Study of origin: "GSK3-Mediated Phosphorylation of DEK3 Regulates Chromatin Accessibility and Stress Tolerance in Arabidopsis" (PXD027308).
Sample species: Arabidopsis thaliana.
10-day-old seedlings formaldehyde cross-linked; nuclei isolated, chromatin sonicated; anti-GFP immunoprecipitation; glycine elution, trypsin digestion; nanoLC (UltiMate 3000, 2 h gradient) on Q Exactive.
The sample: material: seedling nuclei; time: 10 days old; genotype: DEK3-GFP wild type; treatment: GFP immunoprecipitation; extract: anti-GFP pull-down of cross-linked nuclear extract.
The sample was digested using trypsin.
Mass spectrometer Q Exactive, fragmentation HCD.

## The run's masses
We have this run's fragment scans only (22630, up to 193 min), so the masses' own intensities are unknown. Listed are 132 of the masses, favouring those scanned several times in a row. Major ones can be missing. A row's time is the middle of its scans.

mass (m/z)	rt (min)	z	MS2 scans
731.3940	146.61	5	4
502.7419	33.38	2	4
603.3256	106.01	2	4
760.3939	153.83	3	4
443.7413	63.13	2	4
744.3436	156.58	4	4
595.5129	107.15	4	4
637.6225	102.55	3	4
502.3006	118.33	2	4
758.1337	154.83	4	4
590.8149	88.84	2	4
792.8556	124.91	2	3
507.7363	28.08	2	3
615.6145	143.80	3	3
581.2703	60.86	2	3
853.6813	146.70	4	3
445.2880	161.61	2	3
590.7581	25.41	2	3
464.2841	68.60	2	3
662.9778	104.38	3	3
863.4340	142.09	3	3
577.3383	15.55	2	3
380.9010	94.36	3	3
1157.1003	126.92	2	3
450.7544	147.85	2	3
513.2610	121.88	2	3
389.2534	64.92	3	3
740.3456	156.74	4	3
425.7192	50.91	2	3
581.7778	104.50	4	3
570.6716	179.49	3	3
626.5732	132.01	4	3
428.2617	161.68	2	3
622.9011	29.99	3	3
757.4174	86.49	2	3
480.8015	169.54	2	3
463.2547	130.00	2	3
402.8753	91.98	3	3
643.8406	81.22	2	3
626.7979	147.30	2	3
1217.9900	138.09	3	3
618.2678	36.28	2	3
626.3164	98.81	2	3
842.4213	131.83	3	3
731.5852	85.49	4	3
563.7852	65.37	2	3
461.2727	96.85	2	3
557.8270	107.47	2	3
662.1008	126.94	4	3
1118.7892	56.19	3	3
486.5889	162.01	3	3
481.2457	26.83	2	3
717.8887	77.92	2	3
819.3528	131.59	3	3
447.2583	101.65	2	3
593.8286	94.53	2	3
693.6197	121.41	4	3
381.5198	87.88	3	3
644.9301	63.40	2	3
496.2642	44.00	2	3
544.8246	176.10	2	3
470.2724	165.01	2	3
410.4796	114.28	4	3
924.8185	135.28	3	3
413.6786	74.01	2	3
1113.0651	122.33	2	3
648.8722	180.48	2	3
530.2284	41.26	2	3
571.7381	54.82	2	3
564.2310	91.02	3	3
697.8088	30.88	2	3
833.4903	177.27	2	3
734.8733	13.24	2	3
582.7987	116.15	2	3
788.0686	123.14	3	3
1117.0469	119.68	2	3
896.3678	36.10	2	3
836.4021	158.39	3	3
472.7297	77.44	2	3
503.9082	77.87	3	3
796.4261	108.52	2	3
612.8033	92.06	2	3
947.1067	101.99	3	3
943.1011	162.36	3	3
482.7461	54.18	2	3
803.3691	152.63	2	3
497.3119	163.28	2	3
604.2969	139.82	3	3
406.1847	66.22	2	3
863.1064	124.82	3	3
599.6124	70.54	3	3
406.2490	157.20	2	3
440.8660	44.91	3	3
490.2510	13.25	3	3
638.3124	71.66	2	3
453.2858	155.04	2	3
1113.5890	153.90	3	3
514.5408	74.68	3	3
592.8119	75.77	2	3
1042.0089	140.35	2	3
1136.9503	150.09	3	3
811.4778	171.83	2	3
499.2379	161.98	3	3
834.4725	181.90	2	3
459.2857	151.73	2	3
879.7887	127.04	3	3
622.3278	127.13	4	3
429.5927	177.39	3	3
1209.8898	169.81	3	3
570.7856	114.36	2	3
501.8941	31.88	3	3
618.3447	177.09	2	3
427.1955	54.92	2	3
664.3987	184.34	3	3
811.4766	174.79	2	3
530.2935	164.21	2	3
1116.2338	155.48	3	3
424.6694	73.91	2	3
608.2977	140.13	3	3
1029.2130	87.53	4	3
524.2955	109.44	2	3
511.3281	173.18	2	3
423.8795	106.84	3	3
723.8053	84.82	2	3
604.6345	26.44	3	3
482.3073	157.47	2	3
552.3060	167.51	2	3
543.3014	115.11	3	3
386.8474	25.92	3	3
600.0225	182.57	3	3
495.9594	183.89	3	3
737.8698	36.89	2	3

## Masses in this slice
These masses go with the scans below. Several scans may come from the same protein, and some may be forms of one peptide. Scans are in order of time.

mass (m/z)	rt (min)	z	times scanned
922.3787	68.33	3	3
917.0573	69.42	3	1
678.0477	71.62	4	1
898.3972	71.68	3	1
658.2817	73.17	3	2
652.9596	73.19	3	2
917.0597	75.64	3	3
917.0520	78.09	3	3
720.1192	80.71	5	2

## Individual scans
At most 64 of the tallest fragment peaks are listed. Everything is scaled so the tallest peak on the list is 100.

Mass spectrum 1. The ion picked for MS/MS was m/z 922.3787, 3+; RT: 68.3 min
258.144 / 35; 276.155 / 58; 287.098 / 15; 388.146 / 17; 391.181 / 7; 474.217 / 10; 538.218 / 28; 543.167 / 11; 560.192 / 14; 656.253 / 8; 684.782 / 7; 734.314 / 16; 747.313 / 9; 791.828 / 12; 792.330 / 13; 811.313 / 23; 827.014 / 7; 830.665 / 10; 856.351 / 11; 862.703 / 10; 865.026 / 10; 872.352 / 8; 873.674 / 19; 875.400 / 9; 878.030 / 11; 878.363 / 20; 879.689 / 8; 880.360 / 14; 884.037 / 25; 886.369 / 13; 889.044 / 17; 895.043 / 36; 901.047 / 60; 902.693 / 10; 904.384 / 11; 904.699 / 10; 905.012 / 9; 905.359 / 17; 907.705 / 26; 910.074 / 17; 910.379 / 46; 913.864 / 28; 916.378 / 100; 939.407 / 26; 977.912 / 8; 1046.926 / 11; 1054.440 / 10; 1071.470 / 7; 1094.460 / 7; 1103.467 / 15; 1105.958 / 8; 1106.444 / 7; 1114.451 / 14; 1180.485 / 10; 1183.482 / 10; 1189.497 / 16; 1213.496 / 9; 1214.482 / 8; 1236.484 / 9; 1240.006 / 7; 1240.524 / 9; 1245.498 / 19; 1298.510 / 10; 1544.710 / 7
Leading candidate: DGNTGDIKEEGTLVDEDKGTDM[Oxidation]DEK + a calcium ion in place of two protons (+37.947 Da) (site open)
Confidence: probable
From: DEK domain-containing chromatin-associated protein 3 (DEK3, Q9SUA1)
Peak identities:
258.144 / 35 [y2-H2O]; 276.155 / 58 [y2]; 287.098 / 15 [b3]; 388.146 / 17 [b4]; 391.181 / 7 [y3]; 474.217 / 10 [y4-CH4SO]; 538.218 / 28 [y4]; 543.167 / 11 [b6-NH3]; 560.192 / 14 [b6]; 656.253 / 8 [b7-NH3]; 684.782 / 7 [b13(2+)]; 734.314 / 16 [b14(2+)]; 747.313 / 9 [y13-NH3(2+)]; 791.828 / 12 [b15(2+)]; 792.330 / 13 [b15(2+) M+1]; 811.313 / 23 [y7]; 827.014 / 7 [y22(3+)]; 830.665 / 10 [unassigned]; 856.351 / 11 [b16(2+)]; 862.703 / 10 [unassigned]; 865.026 / 10 [y23(3+)]; 872.352 / 8 [unassigned]; 873.674 / 19 [unassigned]; 875.400 / 9 [unassigned]; 878.030 / 11 [unassigned]; 878.363 / 20 [unassigned]; 879.689 / 8 [unassigned]; 880.360 / 14 [unassigned]; 884.037 / 25 [y24(3+)]; 886.369 / 13 [unassigned]; 889.044 / 17 [unassigned]; 895.043 / 36 [unassigned]; 901.047 / 60 [precursor-CH4SO(3+)]; 902.693 / 10 [unassigned]; 904.384 / 11 [unassigned]; 904.699 / 10 [unassigned]; 905.012 / 9 [unassigned]; 905.359 / 17 [b17-NH3(2+)]; 907.705 / 26 [unassigned]; 910.074 / 17 [unassigned]; 910.379 / 46 [unassigned]; 913.864 / 28 [b17(2+)]; 916.378 / 100 [precursor-H2O(3+)]; 939.407 / 26 [y8]; 977.912 / 8 [b18(2+)]; 1046.926 / 11 [y18(2+)]; 1054.440 / 10 [y9]; 1071.470 / 7 [y19-CH4SO(2+)]; 1094.460 / 7 [y19-H2O(2+)]; 1103.467 / 15 [y19(2+)]; 1105.958 / 8 [b21-NH3(2+)]; 1106.444 / 7 [unassigned]; 1114.451 / 14 [b21(2+)]; 1180.485 / 10 [y21-H2O(2+)]; 1183.482 / 10 [y10]; 1189.497 / 16 [y21(2+)]; 1213.496 / 9 [unassigned]; 1214.482 / 8 [unassigned]; 1236.484 / 9 [b23-H2O(2+)]; 1240.006 / 7 [y22(2+)]; 1240.524 / 9 [unassigned]; 1245.498 / 19 [b23(2+)]; 1298.510 / 10 [y11]; 1544.710 / 7 [unassigned]

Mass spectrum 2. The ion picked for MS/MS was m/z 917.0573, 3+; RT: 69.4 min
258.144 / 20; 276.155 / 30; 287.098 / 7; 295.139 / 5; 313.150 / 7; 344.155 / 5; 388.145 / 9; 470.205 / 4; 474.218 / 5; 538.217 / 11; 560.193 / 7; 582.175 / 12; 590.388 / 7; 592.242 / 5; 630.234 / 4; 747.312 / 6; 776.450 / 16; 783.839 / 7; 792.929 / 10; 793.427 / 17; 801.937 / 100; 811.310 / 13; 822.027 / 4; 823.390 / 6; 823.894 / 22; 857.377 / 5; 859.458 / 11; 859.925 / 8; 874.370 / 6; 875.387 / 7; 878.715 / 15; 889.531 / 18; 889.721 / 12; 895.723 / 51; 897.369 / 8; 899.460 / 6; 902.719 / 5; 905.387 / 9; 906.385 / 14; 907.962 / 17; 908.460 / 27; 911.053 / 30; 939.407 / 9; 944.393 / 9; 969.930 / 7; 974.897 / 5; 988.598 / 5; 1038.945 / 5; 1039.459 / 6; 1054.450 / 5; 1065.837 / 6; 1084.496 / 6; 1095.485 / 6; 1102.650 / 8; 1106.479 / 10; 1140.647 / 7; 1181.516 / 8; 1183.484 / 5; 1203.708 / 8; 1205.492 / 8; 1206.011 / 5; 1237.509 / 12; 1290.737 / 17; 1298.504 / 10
Against scan 1, the neutral mass is about 15.96 Da lighter. The peaks in common include that scan's b4, b6, y2, y4, y7, y8, y10 and y11. Moved by the same mass, divided by the ion's charge: that scan's b15(2+) to 783.839, b18(2+) to 969.930, b21(2+) to 1106.479, b23(2+) to 1237.509, y18(2+) to 1038.945.
Leading candidate: DGNTGDIKEEGTLVDEDKGTDM[Oxidation]DEK with a sodium ion in place of a proton (+21.982 Da); the site is not settled
Confidence: probable
From: DEK domain-containing chromatin-associated protein 3 (DEK3, Q9SUA1)
Peak identities:
258.144 / 20 [y2-H2O]; 276.155 / 30 [y2]; 287.098 / 7 [b3]; 295.139 / 5 [unassigned]; 313.150 / 7 [unassigned]; 344.155 / 5 [unassigned]; 388.145 / 9 [b4]; 470.205 / 4 [y8(2+)]; 474.218 / 5 [y4-CH4SO]; 538.217 / 11 [y4]; 560.193 / 7 [b6]; 582.175 / 12 [unassigned]; 590.388 / 7 [unassigned]; 592.242 / 5 [y10(2+)]; 630.234 / 4 [unassigned]; 747.312 / 6 [y13-NH3(2+)]; 776.450 / 16 [unassigned]; 783.839 / 7 [b15(2+)]; 792.929 / 10 [unassigned]; 793.427 / 17 [unassigned]; 801.937 / 100 [unassigned]; 811.310 / 13 [y7]; 822.027 / 4 [unassigned]; 823.390 / 6 [unassigned]; 823.894 / 22 [unassigned]; 857.377 / 5 [unassigned]; 859.458 / 11 [unassigned]; 859.925 / 8 [unassigned]; 874.370 / 6 [unassigned]; 875.387 / 7 [unassigned]; 878.715 / 15 [y24(3+)]; 889.531 / 18 [unassigned]; 889.721 / 12 [unassigned]; 895.723 / 51 [precursor-CH4SO(3+)]; 897.369 / 8 [b17-NH3(2+)]; 899.460 / 6 [unassigned]; 902.719 / 5 [unassigned]; 905.387 / 9 [unassigned]; 906.385 / 14 [unassigned]; 907.962 / 17 [unassigned]; 908.460 / 27 [unassigned]; 911.053 / 30 [precursor-H2O(3+)]; 939.407 / 9 [y8]; 944.393 / 9 [unassigned]; 969.930 / 7 [b18(2+)]; 974.897 / 5 [y17(2+)]; 988.598 / 5 [unassigned]; 1038.945 / 5 [y18(2+)]; 1039.459 / 6 [unassigned]; 1054.450 / 5 [unassigned]; 1065.837 / 6 [unassigned]; 1084.496 / 6 [unassigned]; 1095.485 / 6 [y19(2+)]; 1102.650 / 8 [unassigned]; 1106.479 / 10 [b21(2+)]; 1140.647 / 7 [unassigned]; 1181.516 / 8 [y21(2+)]; 1183.484 / 5 [y10]; 1203.708 / 8 [unassigned]; 1205.492 / 8 [unassigned]; 1206.011 / 5 [unassigned]; 1237.509 / 12 [b23(2+)]; 1290.737 / 17 [unassigned]; 1298.504 / 10 [y11]

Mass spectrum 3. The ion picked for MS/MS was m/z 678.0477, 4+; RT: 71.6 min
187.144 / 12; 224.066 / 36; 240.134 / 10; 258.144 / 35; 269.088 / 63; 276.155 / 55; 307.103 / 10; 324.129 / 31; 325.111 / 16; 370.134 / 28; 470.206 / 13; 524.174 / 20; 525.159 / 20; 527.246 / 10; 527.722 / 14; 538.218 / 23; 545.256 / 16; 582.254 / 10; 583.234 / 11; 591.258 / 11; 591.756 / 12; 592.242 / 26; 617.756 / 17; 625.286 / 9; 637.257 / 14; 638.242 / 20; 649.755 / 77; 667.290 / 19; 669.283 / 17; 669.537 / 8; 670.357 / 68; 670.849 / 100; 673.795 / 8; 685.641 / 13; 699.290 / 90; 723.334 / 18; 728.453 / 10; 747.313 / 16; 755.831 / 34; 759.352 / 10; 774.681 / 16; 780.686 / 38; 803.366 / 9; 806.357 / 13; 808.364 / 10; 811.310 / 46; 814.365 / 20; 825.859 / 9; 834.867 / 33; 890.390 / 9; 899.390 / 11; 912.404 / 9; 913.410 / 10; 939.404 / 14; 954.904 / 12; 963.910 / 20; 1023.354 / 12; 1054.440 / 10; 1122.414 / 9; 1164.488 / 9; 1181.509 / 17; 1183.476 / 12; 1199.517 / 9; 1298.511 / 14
Relative to scan 2, this peptide measures about 39.99 Da lighter. The peaks in common include scan 2's y2, y4, y7, y8, y8(2+), y10, y10(2+) and y11.
Leading candidate: D[Dehydrated]GNTGDIKEEGTLVDEDKGTDM[Oxidation]DEK
Confidence: favoured
Alternative assignments: DGNTGD[Dehydrated]IKEEGTLVDEDKGTDM[Oxidation]DEK [outside chance]
From: DEK domain-containing chromatin-associated protein 3 (DEK3, Q9SUA1), if the peptide is right
Peak identities (first sequence):
187.144 / 12 [unassigned]; 224.066 / 36 [unassigned]; 240.134 / 10 [unassigned]; 258.144 / 35 [y2-H2O]; 269.088 / 63 [b3]; 276.155 / 55 [y2]; 307.103 / 10 [unassigned]; 324.129 / 31 [unassigned]; 325.111 / 16 [unassigned]; 370.134 / 28 [b4]; 470.206 / 13 [y8(2+)]; 524.174 / 20 [b6-H2O]; 525.159 / 20 [b6-NH3]; 527.246 / 10 [unassigned]; 527.722 / 14 [y9(2+)]; 538.218 / 23 [y4]; 545.256 / 16 [unassigned]; 582.254 / 10 [unassigned]; 583.234 / 11 [y10-H2O(2+)]; 591.258 / 11 [b12-H2O(2+)]; 591.756 / 12 [b12-H2O(2+) M+1]; 592.242 / 26 [y10(2+)]; 617.756 / 17 [y11-CH4SO(2+)]; 625.286 / 9 [unassigned]; 637.257 / 14 [b7-H2O]; 638.242 / 20 [b7-NH3]; 649.755 / 77 [y11(2+)]; 667.290 / 19 [y12-CH4SO(2+)]; 669.283 / 17 [unassigned]; 669.537 / 8 [unassigned]; 670.357 / 68 [unassigned]; 670.849 / 100 [unassigned]; 673.795 / 8 [precursor-NH3(4+)]; 685.641 / 13 [y18(3+)]; 699.290 / 90 [y12(2+)]; 723.334 / 18 [y19(3+)]; 728.453 / 10 [unassigned]; 747.313 / 16 [y13-NH3(2+)]; 755.831 / 34 [y13(2+)]; 759.352 / 10 [unassigned]; 774.681 / 16 [unassigned]; 780.686 / 38 [y21(3+)]; 803.366 / 9 [unassigned]; 806.357 / 13 [y14(2+)]; 808.364 / 10 [unassigned]; 811.310 / 46 [y7]; 814.365 / 20 [y22(3+)]; 825.859 / 9 [y15-H2O(2+)]; 834.867 / 33 [y15(2+)]; 890.390 / 9 [y16-H2O(2+)]; 899.390 / 11 [y16(2+)]; 912.404 / 9 [b9]; 913.410 / 10 [b9 M+1]; 939.404 / 14 [y8]; 954.904 / 12 [y17-H2O(2+)]; 963.910 / 20 [y17(2+)]; 1023.354 / 12 [unassigned]; 1054.440 / 10 [y9]; 1122.414 / 9 [unassigned]; 1164.488 / 9 [unassigned]; 1181.509 / 17 [b12-H2O]; 1183.476 / 12 [y10]; 1199.517 / 9 [b12]; 1298.511 / 14 [y11]

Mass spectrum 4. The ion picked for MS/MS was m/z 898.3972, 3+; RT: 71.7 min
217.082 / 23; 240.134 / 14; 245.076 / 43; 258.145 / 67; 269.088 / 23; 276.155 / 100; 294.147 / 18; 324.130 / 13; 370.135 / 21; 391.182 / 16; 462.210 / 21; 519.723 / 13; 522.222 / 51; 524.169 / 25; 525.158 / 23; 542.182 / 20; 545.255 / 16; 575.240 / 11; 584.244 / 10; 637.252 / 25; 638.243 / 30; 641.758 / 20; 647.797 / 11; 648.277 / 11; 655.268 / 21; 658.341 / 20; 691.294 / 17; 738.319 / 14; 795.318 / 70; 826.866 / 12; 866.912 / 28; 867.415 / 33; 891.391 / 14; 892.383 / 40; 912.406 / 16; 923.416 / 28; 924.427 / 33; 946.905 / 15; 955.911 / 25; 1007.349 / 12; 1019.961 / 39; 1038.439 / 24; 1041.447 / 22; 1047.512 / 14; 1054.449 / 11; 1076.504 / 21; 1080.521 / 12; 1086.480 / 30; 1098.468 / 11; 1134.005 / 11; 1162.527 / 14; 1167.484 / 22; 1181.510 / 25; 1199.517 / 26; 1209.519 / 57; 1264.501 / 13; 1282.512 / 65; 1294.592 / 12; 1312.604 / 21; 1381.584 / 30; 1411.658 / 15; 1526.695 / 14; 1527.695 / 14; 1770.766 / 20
Compared with scan 1, the neutral mass is about 71.94 Da lighter. Shared peaks include scan 1's y2 and y3. Moved by the same mass, divided by the ion's charge: scan 1's b23(2+) to 1209.519.
Leading candidate: D[Dehydrated]GNTGDIKEEGTLVDEDKGTDMDEK
Confidence: favoured
From: DEK domain-containing chromatin-associated protein 3 (DEK3, Q9SUA1), if the peptide is right
Peak identities:
217.082 / 23 [int(TD)]; 240.134 / 14 [unassigned]; 245.076 / 43 [int(DE)]; 258.145 / 67 [y2-H2O]; 269.088 / 23 [b3]; 276.155 / 100 [y2]; 294.147 / 18 [unassigned]; 324.130 / 13 [unassigned]; 370.135 / 21 [b4]; 391.182 / 16 [y3]; 462.210 / 21 [y8(2+)]; 519.723 / 13 [y9(2+)]; 522.222 / 51 [y4]; 524.169 / 25 [b6-H2O]; 525.158 / 23 [b6-NH3]; 542.182 / 20 [b6]; 545.255 / 16 [unassigned]; 575.240 / 11 [y10-H2O(2+)]; 584.244 / 10 [y10(2+)]; 637.252 / 25 [y5]; 638.243 / 30 [b7-NH3]; 641.758 / 20 [y11(2+)]; 647.797 / 11 [b13-H2O(2+)]; 648.277 / 11 [unassigned]; 655.268 / 21 [b7]; 658.341 / 20 [unassigned]; 691.294 / 17 [y12(2+)]; 738.319 / 14 [unassigned]; 795.318 / 70 [y7]; 826.866 / 12 [y15(2+)]; 866.912 / 28 [unassigned]; 867.415 / 33 [unassigned]; 891.391 / 14 [y16(2+)]; 892.383 / 40 [precursor-H2O(3+)]; 912.406 / 16 [b9]; 923.416 / 28 [y8]; 924.427 / 33 [y8 M+1]; 946.905 / 15 [y17-H2O(2+)]; 955.911 / 25 [y17(2+)]; 1007.349 / 12 [unassigned]; 1019.961 / 39 [y18(2+)]; 1038.439 / 24 [y9]; 1041.447 / 22 [b10]; 1047.512 / 14 [unassigned]; 1054.449 / 11 [unassigned]; 1076.504 / 21 [y19(2+)]; 1080.521 / 12 [unassigned]; 1086.480 / 30 [b21(2+)]; 1098.468 / 11 [b11]; 1134.005 / 11 [y20(2+)]; 1162.527 / 14 [y21(2+)]; 1167.484 / 22 [y10]; 1181.510 / 25 [b12-H2O]; 1199.517 / 26 [b12]; 1209.519 / 57 [b23(2+)]; 1264.501 / 13 [y11-H2O]; 1282.512 / 65 [y11]; 1294.592 / 12 [b13-H2O]; 1312.604 / 21 [b13]; 1381.584 / 30 [y12]; 1411.658 / 15 [b14]; 1526.695 / 14 [b15]; 1527.695 / 14 [b15 M+1]; 1770.766 / 20 [b17]

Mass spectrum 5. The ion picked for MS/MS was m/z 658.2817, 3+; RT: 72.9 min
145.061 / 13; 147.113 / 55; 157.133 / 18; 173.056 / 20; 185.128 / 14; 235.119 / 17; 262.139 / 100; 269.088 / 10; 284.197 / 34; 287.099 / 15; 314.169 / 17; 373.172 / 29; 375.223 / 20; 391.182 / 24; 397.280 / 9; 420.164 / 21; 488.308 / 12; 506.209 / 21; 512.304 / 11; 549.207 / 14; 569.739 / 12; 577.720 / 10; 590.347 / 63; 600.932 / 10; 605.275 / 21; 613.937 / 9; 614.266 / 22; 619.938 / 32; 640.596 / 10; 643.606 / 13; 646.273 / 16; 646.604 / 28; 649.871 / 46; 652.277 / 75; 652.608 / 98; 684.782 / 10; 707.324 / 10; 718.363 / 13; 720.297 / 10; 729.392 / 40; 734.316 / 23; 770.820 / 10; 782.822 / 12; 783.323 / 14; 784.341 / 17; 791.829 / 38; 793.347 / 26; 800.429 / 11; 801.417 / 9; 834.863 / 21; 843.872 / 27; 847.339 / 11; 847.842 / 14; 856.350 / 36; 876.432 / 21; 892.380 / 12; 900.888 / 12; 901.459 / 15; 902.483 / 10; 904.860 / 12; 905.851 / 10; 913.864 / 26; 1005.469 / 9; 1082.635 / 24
Against scan 1, the neutral mass is about 792.29 Da lighter. Recurring here: scan 1's b3, b13(2+), b14(2+), b15(2+), b16(2+) and b17(2+). Moved by the same mass, divided by the ion's charge: scan 1's y8 to 147.113 (y1 here), y10 to 391.182 (y3 here), y11 to 506.209 (y4 here), y21(2+) to 793.347 (y14(2+) here), y22(2+) to 843.872 (y15(2+) here).
Leading candidate: DGNTGDIKEEGTLVDEDK, carrying a calcium ion in place of two protons (+37.947 Da) at an undetermined site
Confidence: probable
From: DEK domain-containing chromatin-associated protein 3 (DEK3, Q9SUA1)
Peak identities:
145.061 / 13 [a2]; 147.113 / 55 [y1]; 157.133 / 18 [unassigned]; 173.056 / 20 [b2]; 185.128 / 14 [unassigned]; 235.119 / 17 [unassigned]; 262.139 / 100 [y2]; 269.088 / 10 [b3-H2O]; 284.197 / 34 [unassigned]; 287.099 / 15 [b3]; 314.169 / 17 [unassigned]; 373.172 / 29 [y3-H2O]; 375.223 / 20 [unassigned]; 391.182 / 24 [y3]; 397.280 / 9 [unassigned]; 420.164 / 21 [b8(2+)]; 488.308 / 12 [unassigned]; 506.209 / 21 [y4]; 512.304 / 11 [unassigned]; 549.207 / 14 [b10(2+)]; 569.739 / 12 [unassigned]; 577.720 / 10 [b11(2+)]; 590.347 / 63 [unassigned]; 600.932 / 10 [y16(3+)]; 605.275 / 21 [y5]; 613.937 / 9 [unassigned]; 614.266 / 22 [unassigned]; 619.938 / 32 [y17(3+)]; 640.596 / 10 [unassigned]; 643.606 / 13 [unassigned]; 646.273 / 16 [unassigned]; 646.604 / 28 [unassigned]; 649.871 / 46 [unassigned]; 652.277 / 75 [precursor-H2O(3+)]; 652.608 / 98 [precursor-NH3(3+)]; 684.782 / 10 [b13(2+)]; 707.324 / 10 [unassigned]; 718.363 / 13 [y6]; 720.297 / 10 [unassigned]; 729.392 / 40 [unassigned]; 734.316 / 23 [b14(2+)]; 770.820 / 10 [unassigned]; 782.822 / 12 [b15-H2O(2+)]; 783.323 / 14 [b15-NH3(2+)]; 784.341 / 17 [y14-H2O(2+)]; 791.829 / 38 [b15(2+)]; 793.347 / 26 [y14(2+)]; 800.429 / 11 [unassigned]; 801.417 / 9 [unassigned]; 834.863 / 21 [y15-H2O(2+)]; 843.872 / 27 [y15(2+)]; 847.339 / 11 [b16-H2O(2+)]; 847.842 / 14 [b16-NH3(2+)]; 856.350 / 36 [b16(2+)]; 876.432 / 21 [y8]; 892.380 / 12 [y16-NH3(2+)]; 900.888 / 12 [y16(2+)]; 901.459 / 15 [unassigned]; 902.483 / 10 [unassigned]; 904.860 / 12 [b17-H2O(2+)]; 905.851 / 10 [unassigned]; 913.864 / 26 [b17(2+)]; 1005.469 / 9 [y9]; 1082.635 / 24 [unassigned]

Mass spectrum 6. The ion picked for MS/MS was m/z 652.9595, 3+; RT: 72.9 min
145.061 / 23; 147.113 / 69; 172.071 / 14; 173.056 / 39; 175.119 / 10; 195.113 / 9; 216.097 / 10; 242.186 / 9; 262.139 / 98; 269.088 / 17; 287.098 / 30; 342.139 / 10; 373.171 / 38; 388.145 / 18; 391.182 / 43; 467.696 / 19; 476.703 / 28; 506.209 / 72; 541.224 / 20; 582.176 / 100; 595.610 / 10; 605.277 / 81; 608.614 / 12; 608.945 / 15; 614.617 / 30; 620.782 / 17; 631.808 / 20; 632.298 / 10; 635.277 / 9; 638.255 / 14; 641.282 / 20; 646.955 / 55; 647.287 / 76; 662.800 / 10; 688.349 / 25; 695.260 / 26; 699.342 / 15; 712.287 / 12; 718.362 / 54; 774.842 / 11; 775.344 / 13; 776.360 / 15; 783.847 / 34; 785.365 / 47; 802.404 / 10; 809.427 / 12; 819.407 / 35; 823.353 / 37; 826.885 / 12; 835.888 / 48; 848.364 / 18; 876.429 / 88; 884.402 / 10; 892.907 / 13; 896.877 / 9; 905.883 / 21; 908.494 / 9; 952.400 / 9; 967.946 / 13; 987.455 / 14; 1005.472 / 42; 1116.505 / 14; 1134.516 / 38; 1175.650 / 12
Relative to scan 5, the neutral mass is about 15.97 Da lighter. Recurring here: scan 5's y1, y2, y3, y4, y5, y6, y8 and y9. Moved by the same mass, divided by the ion's charge: that scan's b10(2+) to 541.224, b15(2+) to 783.847, b16(2+) to 848.364, b17(2+) to 905.883, y14(2+) to 785.365.
Leading candidate: DGNTGDIKEEGTLVDEDK with a sodium ion in place of a proton (+21.982 Da); the site is not settled
Confidence: probable
From: DEK domain-containing chromatin-associated protein 3 (DEK3, Q9SUA1)
Peak identities:
145.061 / 23 [a2]; 147.113 / 69 [y1]; 172.071 / 14 [int(GN)]; 173.056 / 39 [b2]; 175.119 / 10 [unassigned]; 195.113 / 9 [unassigned]; 216.097 / 10 [int(NT)]; 242.186 / 9 [int(IK)]; 262.139 / 98 [y2]; 269.088 / 17 [b3-H2O]; 287.098 / 30 [b3]; 342.139 / 10 [unassigned]; 373.171 / 38 [y3-H2O]; 388.145 / 18 [b4]; 391.182 / 43 [y3]; 467.696 / 19 [b9-H2O(2+)]; 476.703 / 28 [b9(2+)]; 506.209 / 72 [y4]; 541.224 / 20 [b10(2+)]; 582.176 / 100 [b6]; 595.610 / 10 [y16(3+)]; 605.277 / 81 [y5]; 608.614 / 12 [unassigned]; 608.945 / 15 [unassigned]; 614.617 / 30 [y17(3+)]; 620.782 / 17 [unassigned]; 631.808 / 20 [y11(2+)]; 632.298 / 10 [unassigned]; 635.277 / 9 [unassigned]; 638.255 / 14 [unassigned]; 641.282 / 20 [unassigned]; 646.955 / 55 [precursor-H2O(3+)]; 647.287 / 76 [precursor-NH3(3+)]; 662.800 / 10 [unassigned]; 688.349 / 25 [y12(2+)]; 695.260 / 26 [b7]; 699.342 / 15 [unassigned]; 712.287 / 12 [unassigned]; 718.362 / 54 [y6]; 774.842 / 11 [b15-H2O(2+)]; 775.344 / 13 [b15-H2O(2+) M+1]; 776.360 / 15 [y14-H2O(2+)]; 783.847 / 34 [b15(2+)]; 785.365 / 47 [y14(2+)]; 802.404 / 10 [unassigned]; 809.427 / 12 [unassigned]; 819.407 / 35 [y7]; 823.353 / 37 [b8]; 826.885 / 12 [y15-H2O(2+)]; 835.888 / 48 [y15(2+)]; 848.364 / 18 [b16(2+)]; 876.429 / 88 [y8]; 884.402 / 10 [y16-NH3(2+)]; 892.907 / 13 [y16(2+)]; 896.877 / 9 [b17-H2O(2+)]; 905.883 / 21 [b17(2+)]; 908.494 / 9 [unassigned]; 952.400 / 9 [b9]; 967.946 / 13 [unassigned]; 987.455 / 14 [y9-H2O]; 1005.472 / 42 [y9]; 1116.505 / 14 [y10-H2O]; 1134.516 / 38 [y10]; 1175.650 / 12 [unassigned]

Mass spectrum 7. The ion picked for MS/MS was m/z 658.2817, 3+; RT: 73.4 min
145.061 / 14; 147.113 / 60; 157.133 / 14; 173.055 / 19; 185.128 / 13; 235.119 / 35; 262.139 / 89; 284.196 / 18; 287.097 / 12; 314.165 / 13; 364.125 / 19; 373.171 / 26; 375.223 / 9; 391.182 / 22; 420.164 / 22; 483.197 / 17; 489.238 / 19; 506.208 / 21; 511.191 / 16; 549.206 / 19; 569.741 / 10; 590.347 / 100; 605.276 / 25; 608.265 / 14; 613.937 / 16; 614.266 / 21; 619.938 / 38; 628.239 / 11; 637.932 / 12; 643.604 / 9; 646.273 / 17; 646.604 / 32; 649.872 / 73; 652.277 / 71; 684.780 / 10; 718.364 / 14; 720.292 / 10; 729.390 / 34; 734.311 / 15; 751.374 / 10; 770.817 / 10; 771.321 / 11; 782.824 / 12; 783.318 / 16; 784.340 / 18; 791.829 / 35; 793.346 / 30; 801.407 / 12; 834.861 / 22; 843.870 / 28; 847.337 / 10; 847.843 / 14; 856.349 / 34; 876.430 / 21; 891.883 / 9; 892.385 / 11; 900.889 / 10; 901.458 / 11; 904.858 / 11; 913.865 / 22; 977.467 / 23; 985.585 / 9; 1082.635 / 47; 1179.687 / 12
The same precursor as scan 5. The peaks in common include scan 5's y4, y5, y6, y8, y14(2+), y15(2+), y16(2+) and y17(3+).
Leading candidate: DGNTGDIKEEGTLVDEDK with a calcium ion in place of two protons (+37.947 Da); the site is not settled
Confidence: probable
From: DEK domain-containing chromatin-associated protein 3 (DEK3, Q9SUA1)
Peak identities:
145.061 / 14 [a2]; 147.113 / 60 [y1]; 157.133 / 14 [unassigned]; 173.055 / 19 [b2]; 185.128 / 13 [unassigned]; 235.119 / 35 [unassigned]; 262.139 / 89 [y2]; 284.196 / 18 [unassigned]; 287.097 / 12 [b3]; 314.165 / 13 [unassigned]; 364.125 / 19 [unassigned]; 373.171 / 26 [y3-H2O]; 375.223 / 9 [unassigned]; 391.182 / 22 [y3]; 420.164 / 22 [b8(2+)]; 483.197 / 17 [unassigned]; 489.238 / 19 [unassigned]; 506.208 / 21 [y4]; 511.191 / 16 [unassigned]; 549.206 / 19 [b10(2+)]; 569.741 / 10 [unassigned]; 590.347 / 100 [unassigned]; 605.276 / 25 [y5]; 608.265 / 14 [unassigned]; 613.937 / 16 [unassigned]; 614.266 / 21 [unassigned]; 619.938 / 38 [y17(3+)]; 628.239 / 11 [b12(2+)]; 637.932 / 12 [unassigned]; 643.604 / 9 [unassigned]; 646.273 / 17 [unassigned]; 646.604 / 32 [unassigned]; 649.872 / 73 [unassigned]; 652.277 / 71 [precursor-H2O(3+)]; 684.780 / 10 [b13(2+)]; 718.364 / 14 [y6]; 720.292 / 10 [unassigned]; 729.390 / 34 [unassigned]; 734.311 / 15 [b14(2+)]; 751.374 / 10 [unassigned]; 770.817 / 10 [unassigned]; 771.321 / 11 [unassigned]; 782.824 / 12 [b15-H2O(2+)]; 783.318 / 16 [b15-NH3(2+)]; 784.340 / 18 [y14-H2O(2+)]; 791.829 / 35 [b15(2+)]; 793.346 / 30 [y14(2+)]; 801.407 / 12 [unassigned]; 834.861 / 22 [y15-H2O(2+)]; 843.870 / 28 [y15(2+)]; 847.337 / 10 [b16-H2O(2+)]; 847.843 / 14 [b16-NH3(2+)]; 856.349 / 34 [b16(2+)]; 876.430 / 21 [y8]; 891.883 / 9 [y16-H2O(2+)]; 892.385 / 11 [y16-NH3(2+)]; 900.889 / 10 [y16(2+)]; 901.458 / 11 [unassigned]; 904.858 / 11 [b17-H2O(2+)]; 913.865 / 22 [b17(2+)]; 977.467 / 23 [unassigned]; 985.585 / 9 [unassigned]; 1082.635 / 47 [unassigned]; 1179.687 / 12 [unassigned]

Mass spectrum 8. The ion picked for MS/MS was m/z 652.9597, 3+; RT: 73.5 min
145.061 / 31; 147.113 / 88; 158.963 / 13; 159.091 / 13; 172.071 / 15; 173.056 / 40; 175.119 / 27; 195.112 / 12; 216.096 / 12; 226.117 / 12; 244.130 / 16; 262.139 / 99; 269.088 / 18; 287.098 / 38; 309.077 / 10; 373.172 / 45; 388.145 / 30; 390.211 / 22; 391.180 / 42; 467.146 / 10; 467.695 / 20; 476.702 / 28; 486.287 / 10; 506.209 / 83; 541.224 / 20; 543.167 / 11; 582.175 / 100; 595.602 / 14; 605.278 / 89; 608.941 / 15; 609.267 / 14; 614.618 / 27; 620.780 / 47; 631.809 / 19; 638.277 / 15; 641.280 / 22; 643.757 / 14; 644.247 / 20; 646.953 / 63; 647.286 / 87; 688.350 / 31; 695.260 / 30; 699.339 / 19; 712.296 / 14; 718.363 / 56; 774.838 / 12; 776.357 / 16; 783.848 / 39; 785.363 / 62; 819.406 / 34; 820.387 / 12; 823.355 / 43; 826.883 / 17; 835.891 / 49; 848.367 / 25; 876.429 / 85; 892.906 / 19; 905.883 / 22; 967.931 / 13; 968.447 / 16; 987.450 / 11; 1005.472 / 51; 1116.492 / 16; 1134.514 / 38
Same precursor as scan 6. Recurring here: scan 6's y9, y10, y11(2+), y12(2+), y14(2+), y15(2+), y16(2+) and y17(3+).
Leading candidate: DGNTGDIKEEGTLVDEDK with a sodium ion in place of a proton (+21.982 Da) (unlocalised)
Confidence: probable
From: DEK domain-containing chromatin-associated protein 3 (DEK3, Q9SUA1)
Peak identities:
145.061 / 31 [a2]; 147.113 / 88 [y1]; 158.963 / 13 [unassigned]; 159.091 / 13 [unassigned]; 172.071 / 15 [int(GN)]; 173.056 / 40 [b2]; 175.119 / 27 [unassigned]; 195.112 / 12 [unassigned]; 216.096 / 12 [int(NT)]; 226.117 / 12 [unassigned]; 244.130 / 16 [y2-H2O]; 262.139 / 99 [y2]; 269.088 / 18 [b3-H2O]; 287.098 / 38 [b3]; 309.077 / 10 [unassigned]; 373.172 / 45 [y3-H2O]; 388.145 / 30 [b4]; 390.211 / 22 [unassigned]; 391.180 / 42 [y3]; 467.146 / 10 [unassigned]; 467.695 / 20 [b9-H2O(2+)]; 476.702 / 28 [b9(2+)]; 486.287 / 10 [unassigned]; 506.209 / 83 [y4]; 541.224 / 20 [b10(2+)]; 543.167 / 11 [unassigned]; 582.175 / 100 [b6]; 595.602 / 14 [unassigned]; 605.278 / 89 [y5]; 608.941 / 15 [unassigned]; 609.267 / 14 [unassigned]; 614.618 / 27 [y17(3+)]; 620.780 / 47 [unassigned]; 631.809 / 19 [y11(2+)]; 638.277 / 15 [unassigned]; 641.280 / 22 [unassigned]; 643.757 / 14 [unassigned]; 644.247 / 20 [unassigned]; 646.953 / 63 [precursor-H2O(3+)]; 647.286 / 87 [precursor-NH3(3+)]; 688.350 / 31 [y12(2+)]; 695.260 / 30 [b7]; 699.339 / 19 [unassigned]; 712.296 / 14 [unassigned]; 718.363 / 56 [y6]; 774.838 / 12 [b15-H2O(2+)]; 776.357 / 16 [y14-H2O(2+)]; 783.848 / 39 [b15(2+)]; 785.363 / 62 [y14(2+)]; 819.406 / 34 [y7]; 820.387 / 12 [unassigned]; 823.355 / 43 [b8]; 826.883 / 17 [y15-H2O(2+)]; 835.891 / 49 [y15(2+)]; 848.367 / 25 [b16(2+)]; 876.429 / 85 [y8]; 892.906 / 19 [y16(2+)]; 905.883 / 22 [b17(2+)]; 967.931 / 13 [unassigned]; 968.447 / 16 [unassigned]; 987.450 / 11 [unassigned]; 1005.472 / 51 [y9]; 1116.492 / 16 [unassigned]; 1134.514 / 38 [y10]

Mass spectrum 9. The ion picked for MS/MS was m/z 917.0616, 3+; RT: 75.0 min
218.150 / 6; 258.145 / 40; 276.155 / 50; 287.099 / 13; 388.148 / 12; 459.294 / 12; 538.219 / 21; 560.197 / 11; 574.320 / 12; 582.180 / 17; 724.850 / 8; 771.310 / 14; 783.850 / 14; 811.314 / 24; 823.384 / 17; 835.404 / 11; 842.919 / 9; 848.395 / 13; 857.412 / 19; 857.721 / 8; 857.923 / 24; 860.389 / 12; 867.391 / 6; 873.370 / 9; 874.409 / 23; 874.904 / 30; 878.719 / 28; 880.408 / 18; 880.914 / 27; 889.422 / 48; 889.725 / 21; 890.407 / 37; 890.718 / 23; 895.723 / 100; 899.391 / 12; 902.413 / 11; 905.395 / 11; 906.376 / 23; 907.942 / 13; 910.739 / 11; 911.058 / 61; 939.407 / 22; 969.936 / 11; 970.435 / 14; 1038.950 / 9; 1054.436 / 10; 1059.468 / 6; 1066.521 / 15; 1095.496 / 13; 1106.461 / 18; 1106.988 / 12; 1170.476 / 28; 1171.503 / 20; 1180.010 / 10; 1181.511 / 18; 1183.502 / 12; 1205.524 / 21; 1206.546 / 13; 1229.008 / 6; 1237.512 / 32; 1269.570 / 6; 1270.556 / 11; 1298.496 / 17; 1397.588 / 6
Leading candidate: not identified

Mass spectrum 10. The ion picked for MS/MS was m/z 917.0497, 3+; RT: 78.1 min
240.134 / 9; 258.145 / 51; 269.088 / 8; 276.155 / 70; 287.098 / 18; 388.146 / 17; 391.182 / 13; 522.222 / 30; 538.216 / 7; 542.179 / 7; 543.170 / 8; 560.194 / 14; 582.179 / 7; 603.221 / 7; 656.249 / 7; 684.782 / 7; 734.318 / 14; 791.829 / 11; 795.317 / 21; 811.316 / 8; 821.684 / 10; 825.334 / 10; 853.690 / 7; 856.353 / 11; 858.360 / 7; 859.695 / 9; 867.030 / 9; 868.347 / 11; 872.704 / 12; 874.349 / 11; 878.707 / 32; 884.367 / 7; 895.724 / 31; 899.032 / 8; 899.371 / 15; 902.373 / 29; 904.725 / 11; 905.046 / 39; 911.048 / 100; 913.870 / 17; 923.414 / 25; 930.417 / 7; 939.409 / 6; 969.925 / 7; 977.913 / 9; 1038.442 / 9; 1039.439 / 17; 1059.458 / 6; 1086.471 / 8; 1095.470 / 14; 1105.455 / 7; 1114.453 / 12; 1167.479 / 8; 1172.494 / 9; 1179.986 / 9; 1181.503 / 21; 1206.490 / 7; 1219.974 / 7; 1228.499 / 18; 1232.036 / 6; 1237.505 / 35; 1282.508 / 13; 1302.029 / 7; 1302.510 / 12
Leading candidate: no confident match

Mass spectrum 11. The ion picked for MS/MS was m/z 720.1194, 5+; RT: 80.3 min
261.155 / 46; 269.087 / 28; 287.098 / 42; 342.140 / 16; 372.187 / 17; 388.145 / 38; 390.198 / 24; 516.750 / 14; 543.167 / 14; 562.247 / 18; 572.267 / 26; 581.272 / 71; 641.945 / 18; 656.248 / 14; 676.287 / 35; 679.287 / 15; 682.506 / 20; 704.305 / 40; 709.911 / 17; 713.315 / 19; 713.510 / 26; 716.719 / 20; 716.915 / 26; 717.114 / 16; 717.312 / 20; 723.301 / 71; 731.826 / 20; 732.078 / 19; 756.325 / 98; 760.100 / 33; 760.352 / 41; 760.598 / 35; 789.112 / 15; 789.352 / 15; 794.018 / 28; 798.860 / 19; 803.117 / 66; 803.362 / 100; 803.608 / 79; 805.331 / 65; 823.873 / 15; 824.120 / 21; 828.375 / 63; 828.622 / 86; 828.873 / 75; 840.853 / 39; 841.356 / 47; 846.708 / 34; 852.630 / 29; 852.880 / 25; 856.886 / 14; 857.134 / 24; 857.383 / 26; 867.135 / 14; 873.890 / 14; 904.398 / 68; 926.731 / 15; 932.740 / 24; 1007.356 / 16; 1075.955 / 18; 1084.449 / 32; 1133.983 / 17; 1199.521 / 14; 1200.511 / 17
Leading candidate: DGNTGDIKEEGTLVDEDKGTDMDEKVENGDENK
Confidence: secure
From: DEK domain-containing chromatin-associated protein 3 (DEK3, Q9SUA1)
Peak identities:
261.155 / 46 [y2]; 269.087 / 28 [b3-H2O]; 287.098 / 42 [b3]; 342.140 / 16 [unassigned]; 372.187 / 17 [y3-H2O]; 388.145 / 38 [b4]; 390.198 / 24 [y3]; 516.750 / 14 [y9(2+)]; 543.167 / 14 [b6-NH3]; 562.247 / 18 [y5]; 572.267 / 26 [y10-H2O(2+)]; 581.272 / 71 [y10(2+)]; 641.945 / 18 [y17(3+)]; 656.248 / 14 [b7-NH3]; 676.287 / 35 [y6]; 679.287 / 15 [unassigned]; 682.506 / 20 [unassigned]; 704.305 / 40 [y12(2+)]; 709.911 / 17 [unassigned]; 713.315 / 19 [unassigned]; 713.510 / 26 [unassigned]; 716.719 / 20 [precursor-NH3(5+)]; 716.915 / 26 [precursor-NH3(5+) M+1]; 717.114 / 16 [precursor-NH3(5+) M+2]; 717.312 / 20 [precursor-NH3(5+) M+3]; 723.301 / 71 [y19(3+)]; 731.826 / 20 [unassigned]; 732.078 / 19 [unassigned]; 756.325 / 98 [y20(3+)]; 760.100 / 33 [unassigned]; 760.352 / 41 [unassigned]; 760.598 / 35 [unassigned]; 789.112 / 15 [unassigned]; 789.352 / 15 [unassigned]; 794.018 / 28 [y21(3+)]; 798.860 / 19 [unassigned]; 803.117 / 66 [unassigned]; 803.362 / 100 [unassigned]; 803.608 / 79 [unassigned]; 805.331 / 65 [y7]; 823.873 / 15 [unassigned]; 824.120 / 21 [unassigned]; 828.375 / 63 [b16-H2O(2+)]; 828.622 / 86 [unassigned]; 828.873 / 75 [b16-H2O(2+) M+1]; 840.853 / 39 [y15(2+)]; 841.356 / 47 [y15(2+) M+1]; 846.708 / 34 [y23(3+)]; 852.630 / 29 [unassigned]; 852.880 / 25 [unassigned]; 856.886 / 14 [unassigned]; 857.134 / 24 [unassigned]; 857.383 / 26 [unassigned]; 867.135 / 14 [unassigned]; 873.890 / 14 [unassigned]; 904.398 / 68 [y8]; 926.731 / 15 [unassigned]; 932.740 / 24 [y25(3+)]; 1007.356 / 16 [unassigned]; 1075.955 / 18 [unassigned]; 1084.449 / 32 [y19(2+)]; 1133.983 / 17 [y20(2+)]; 1199.521 / 14 [b12-H2O]; 1200.511 / 17 [unassigned]

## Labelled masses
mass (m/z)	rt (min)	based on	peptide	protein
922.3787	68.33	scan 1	DGNTGDIKEEGTLVDEDKGTDM[Oxidation]DEK + a calcium ion in place of two protons (+37.947 Da) (site open)	DEK3
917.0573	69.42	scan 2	DGNTGDIKEEGTLVDEDKGTDM[Oxidation]DEK and a sodium ion in place of a proton (+21.982 Da), position not fixed by the fragments	DEK3
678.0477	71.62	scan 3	D[Dehydrated]GNTGDIKEEGTLVDEDKGTDM[Oxidation]DEK (uncertain)	DEK3, if the peptide is right
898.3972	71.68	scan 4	D[Dehydrated]GNTGDIKEEGTLVDEDKGTDMDEK (uncertain)	DEK3, if the peptide is right
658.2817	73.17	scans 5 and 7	DGNTGDIKEEGTLVDEDK with a calcium ion in place of two protons (+37.947 Da); the site is not settled	DEK3
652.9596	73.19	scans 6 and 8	DGNTGDIKEEGTLVDEDK + a sodium ion in place of a proton (+21.982 Da) (site open)	DEK3
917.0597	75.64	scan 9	unassigned	-
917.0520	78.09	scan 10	unassigned	-
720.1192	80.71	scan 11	DGNTGDIKEEGTLVDEDKGTDMDEKVENGDENK	DEK3

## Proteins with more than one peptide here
- Scans 1, 2, 5, 6, 7, 8 and 11: 3 peptides of DEK domain-containing chromatin-associated protein 3 (DEK3, Q9SUA1). These scans cover residues 175-207 of its 763 residues. Scans 3 and 4 may belong here too.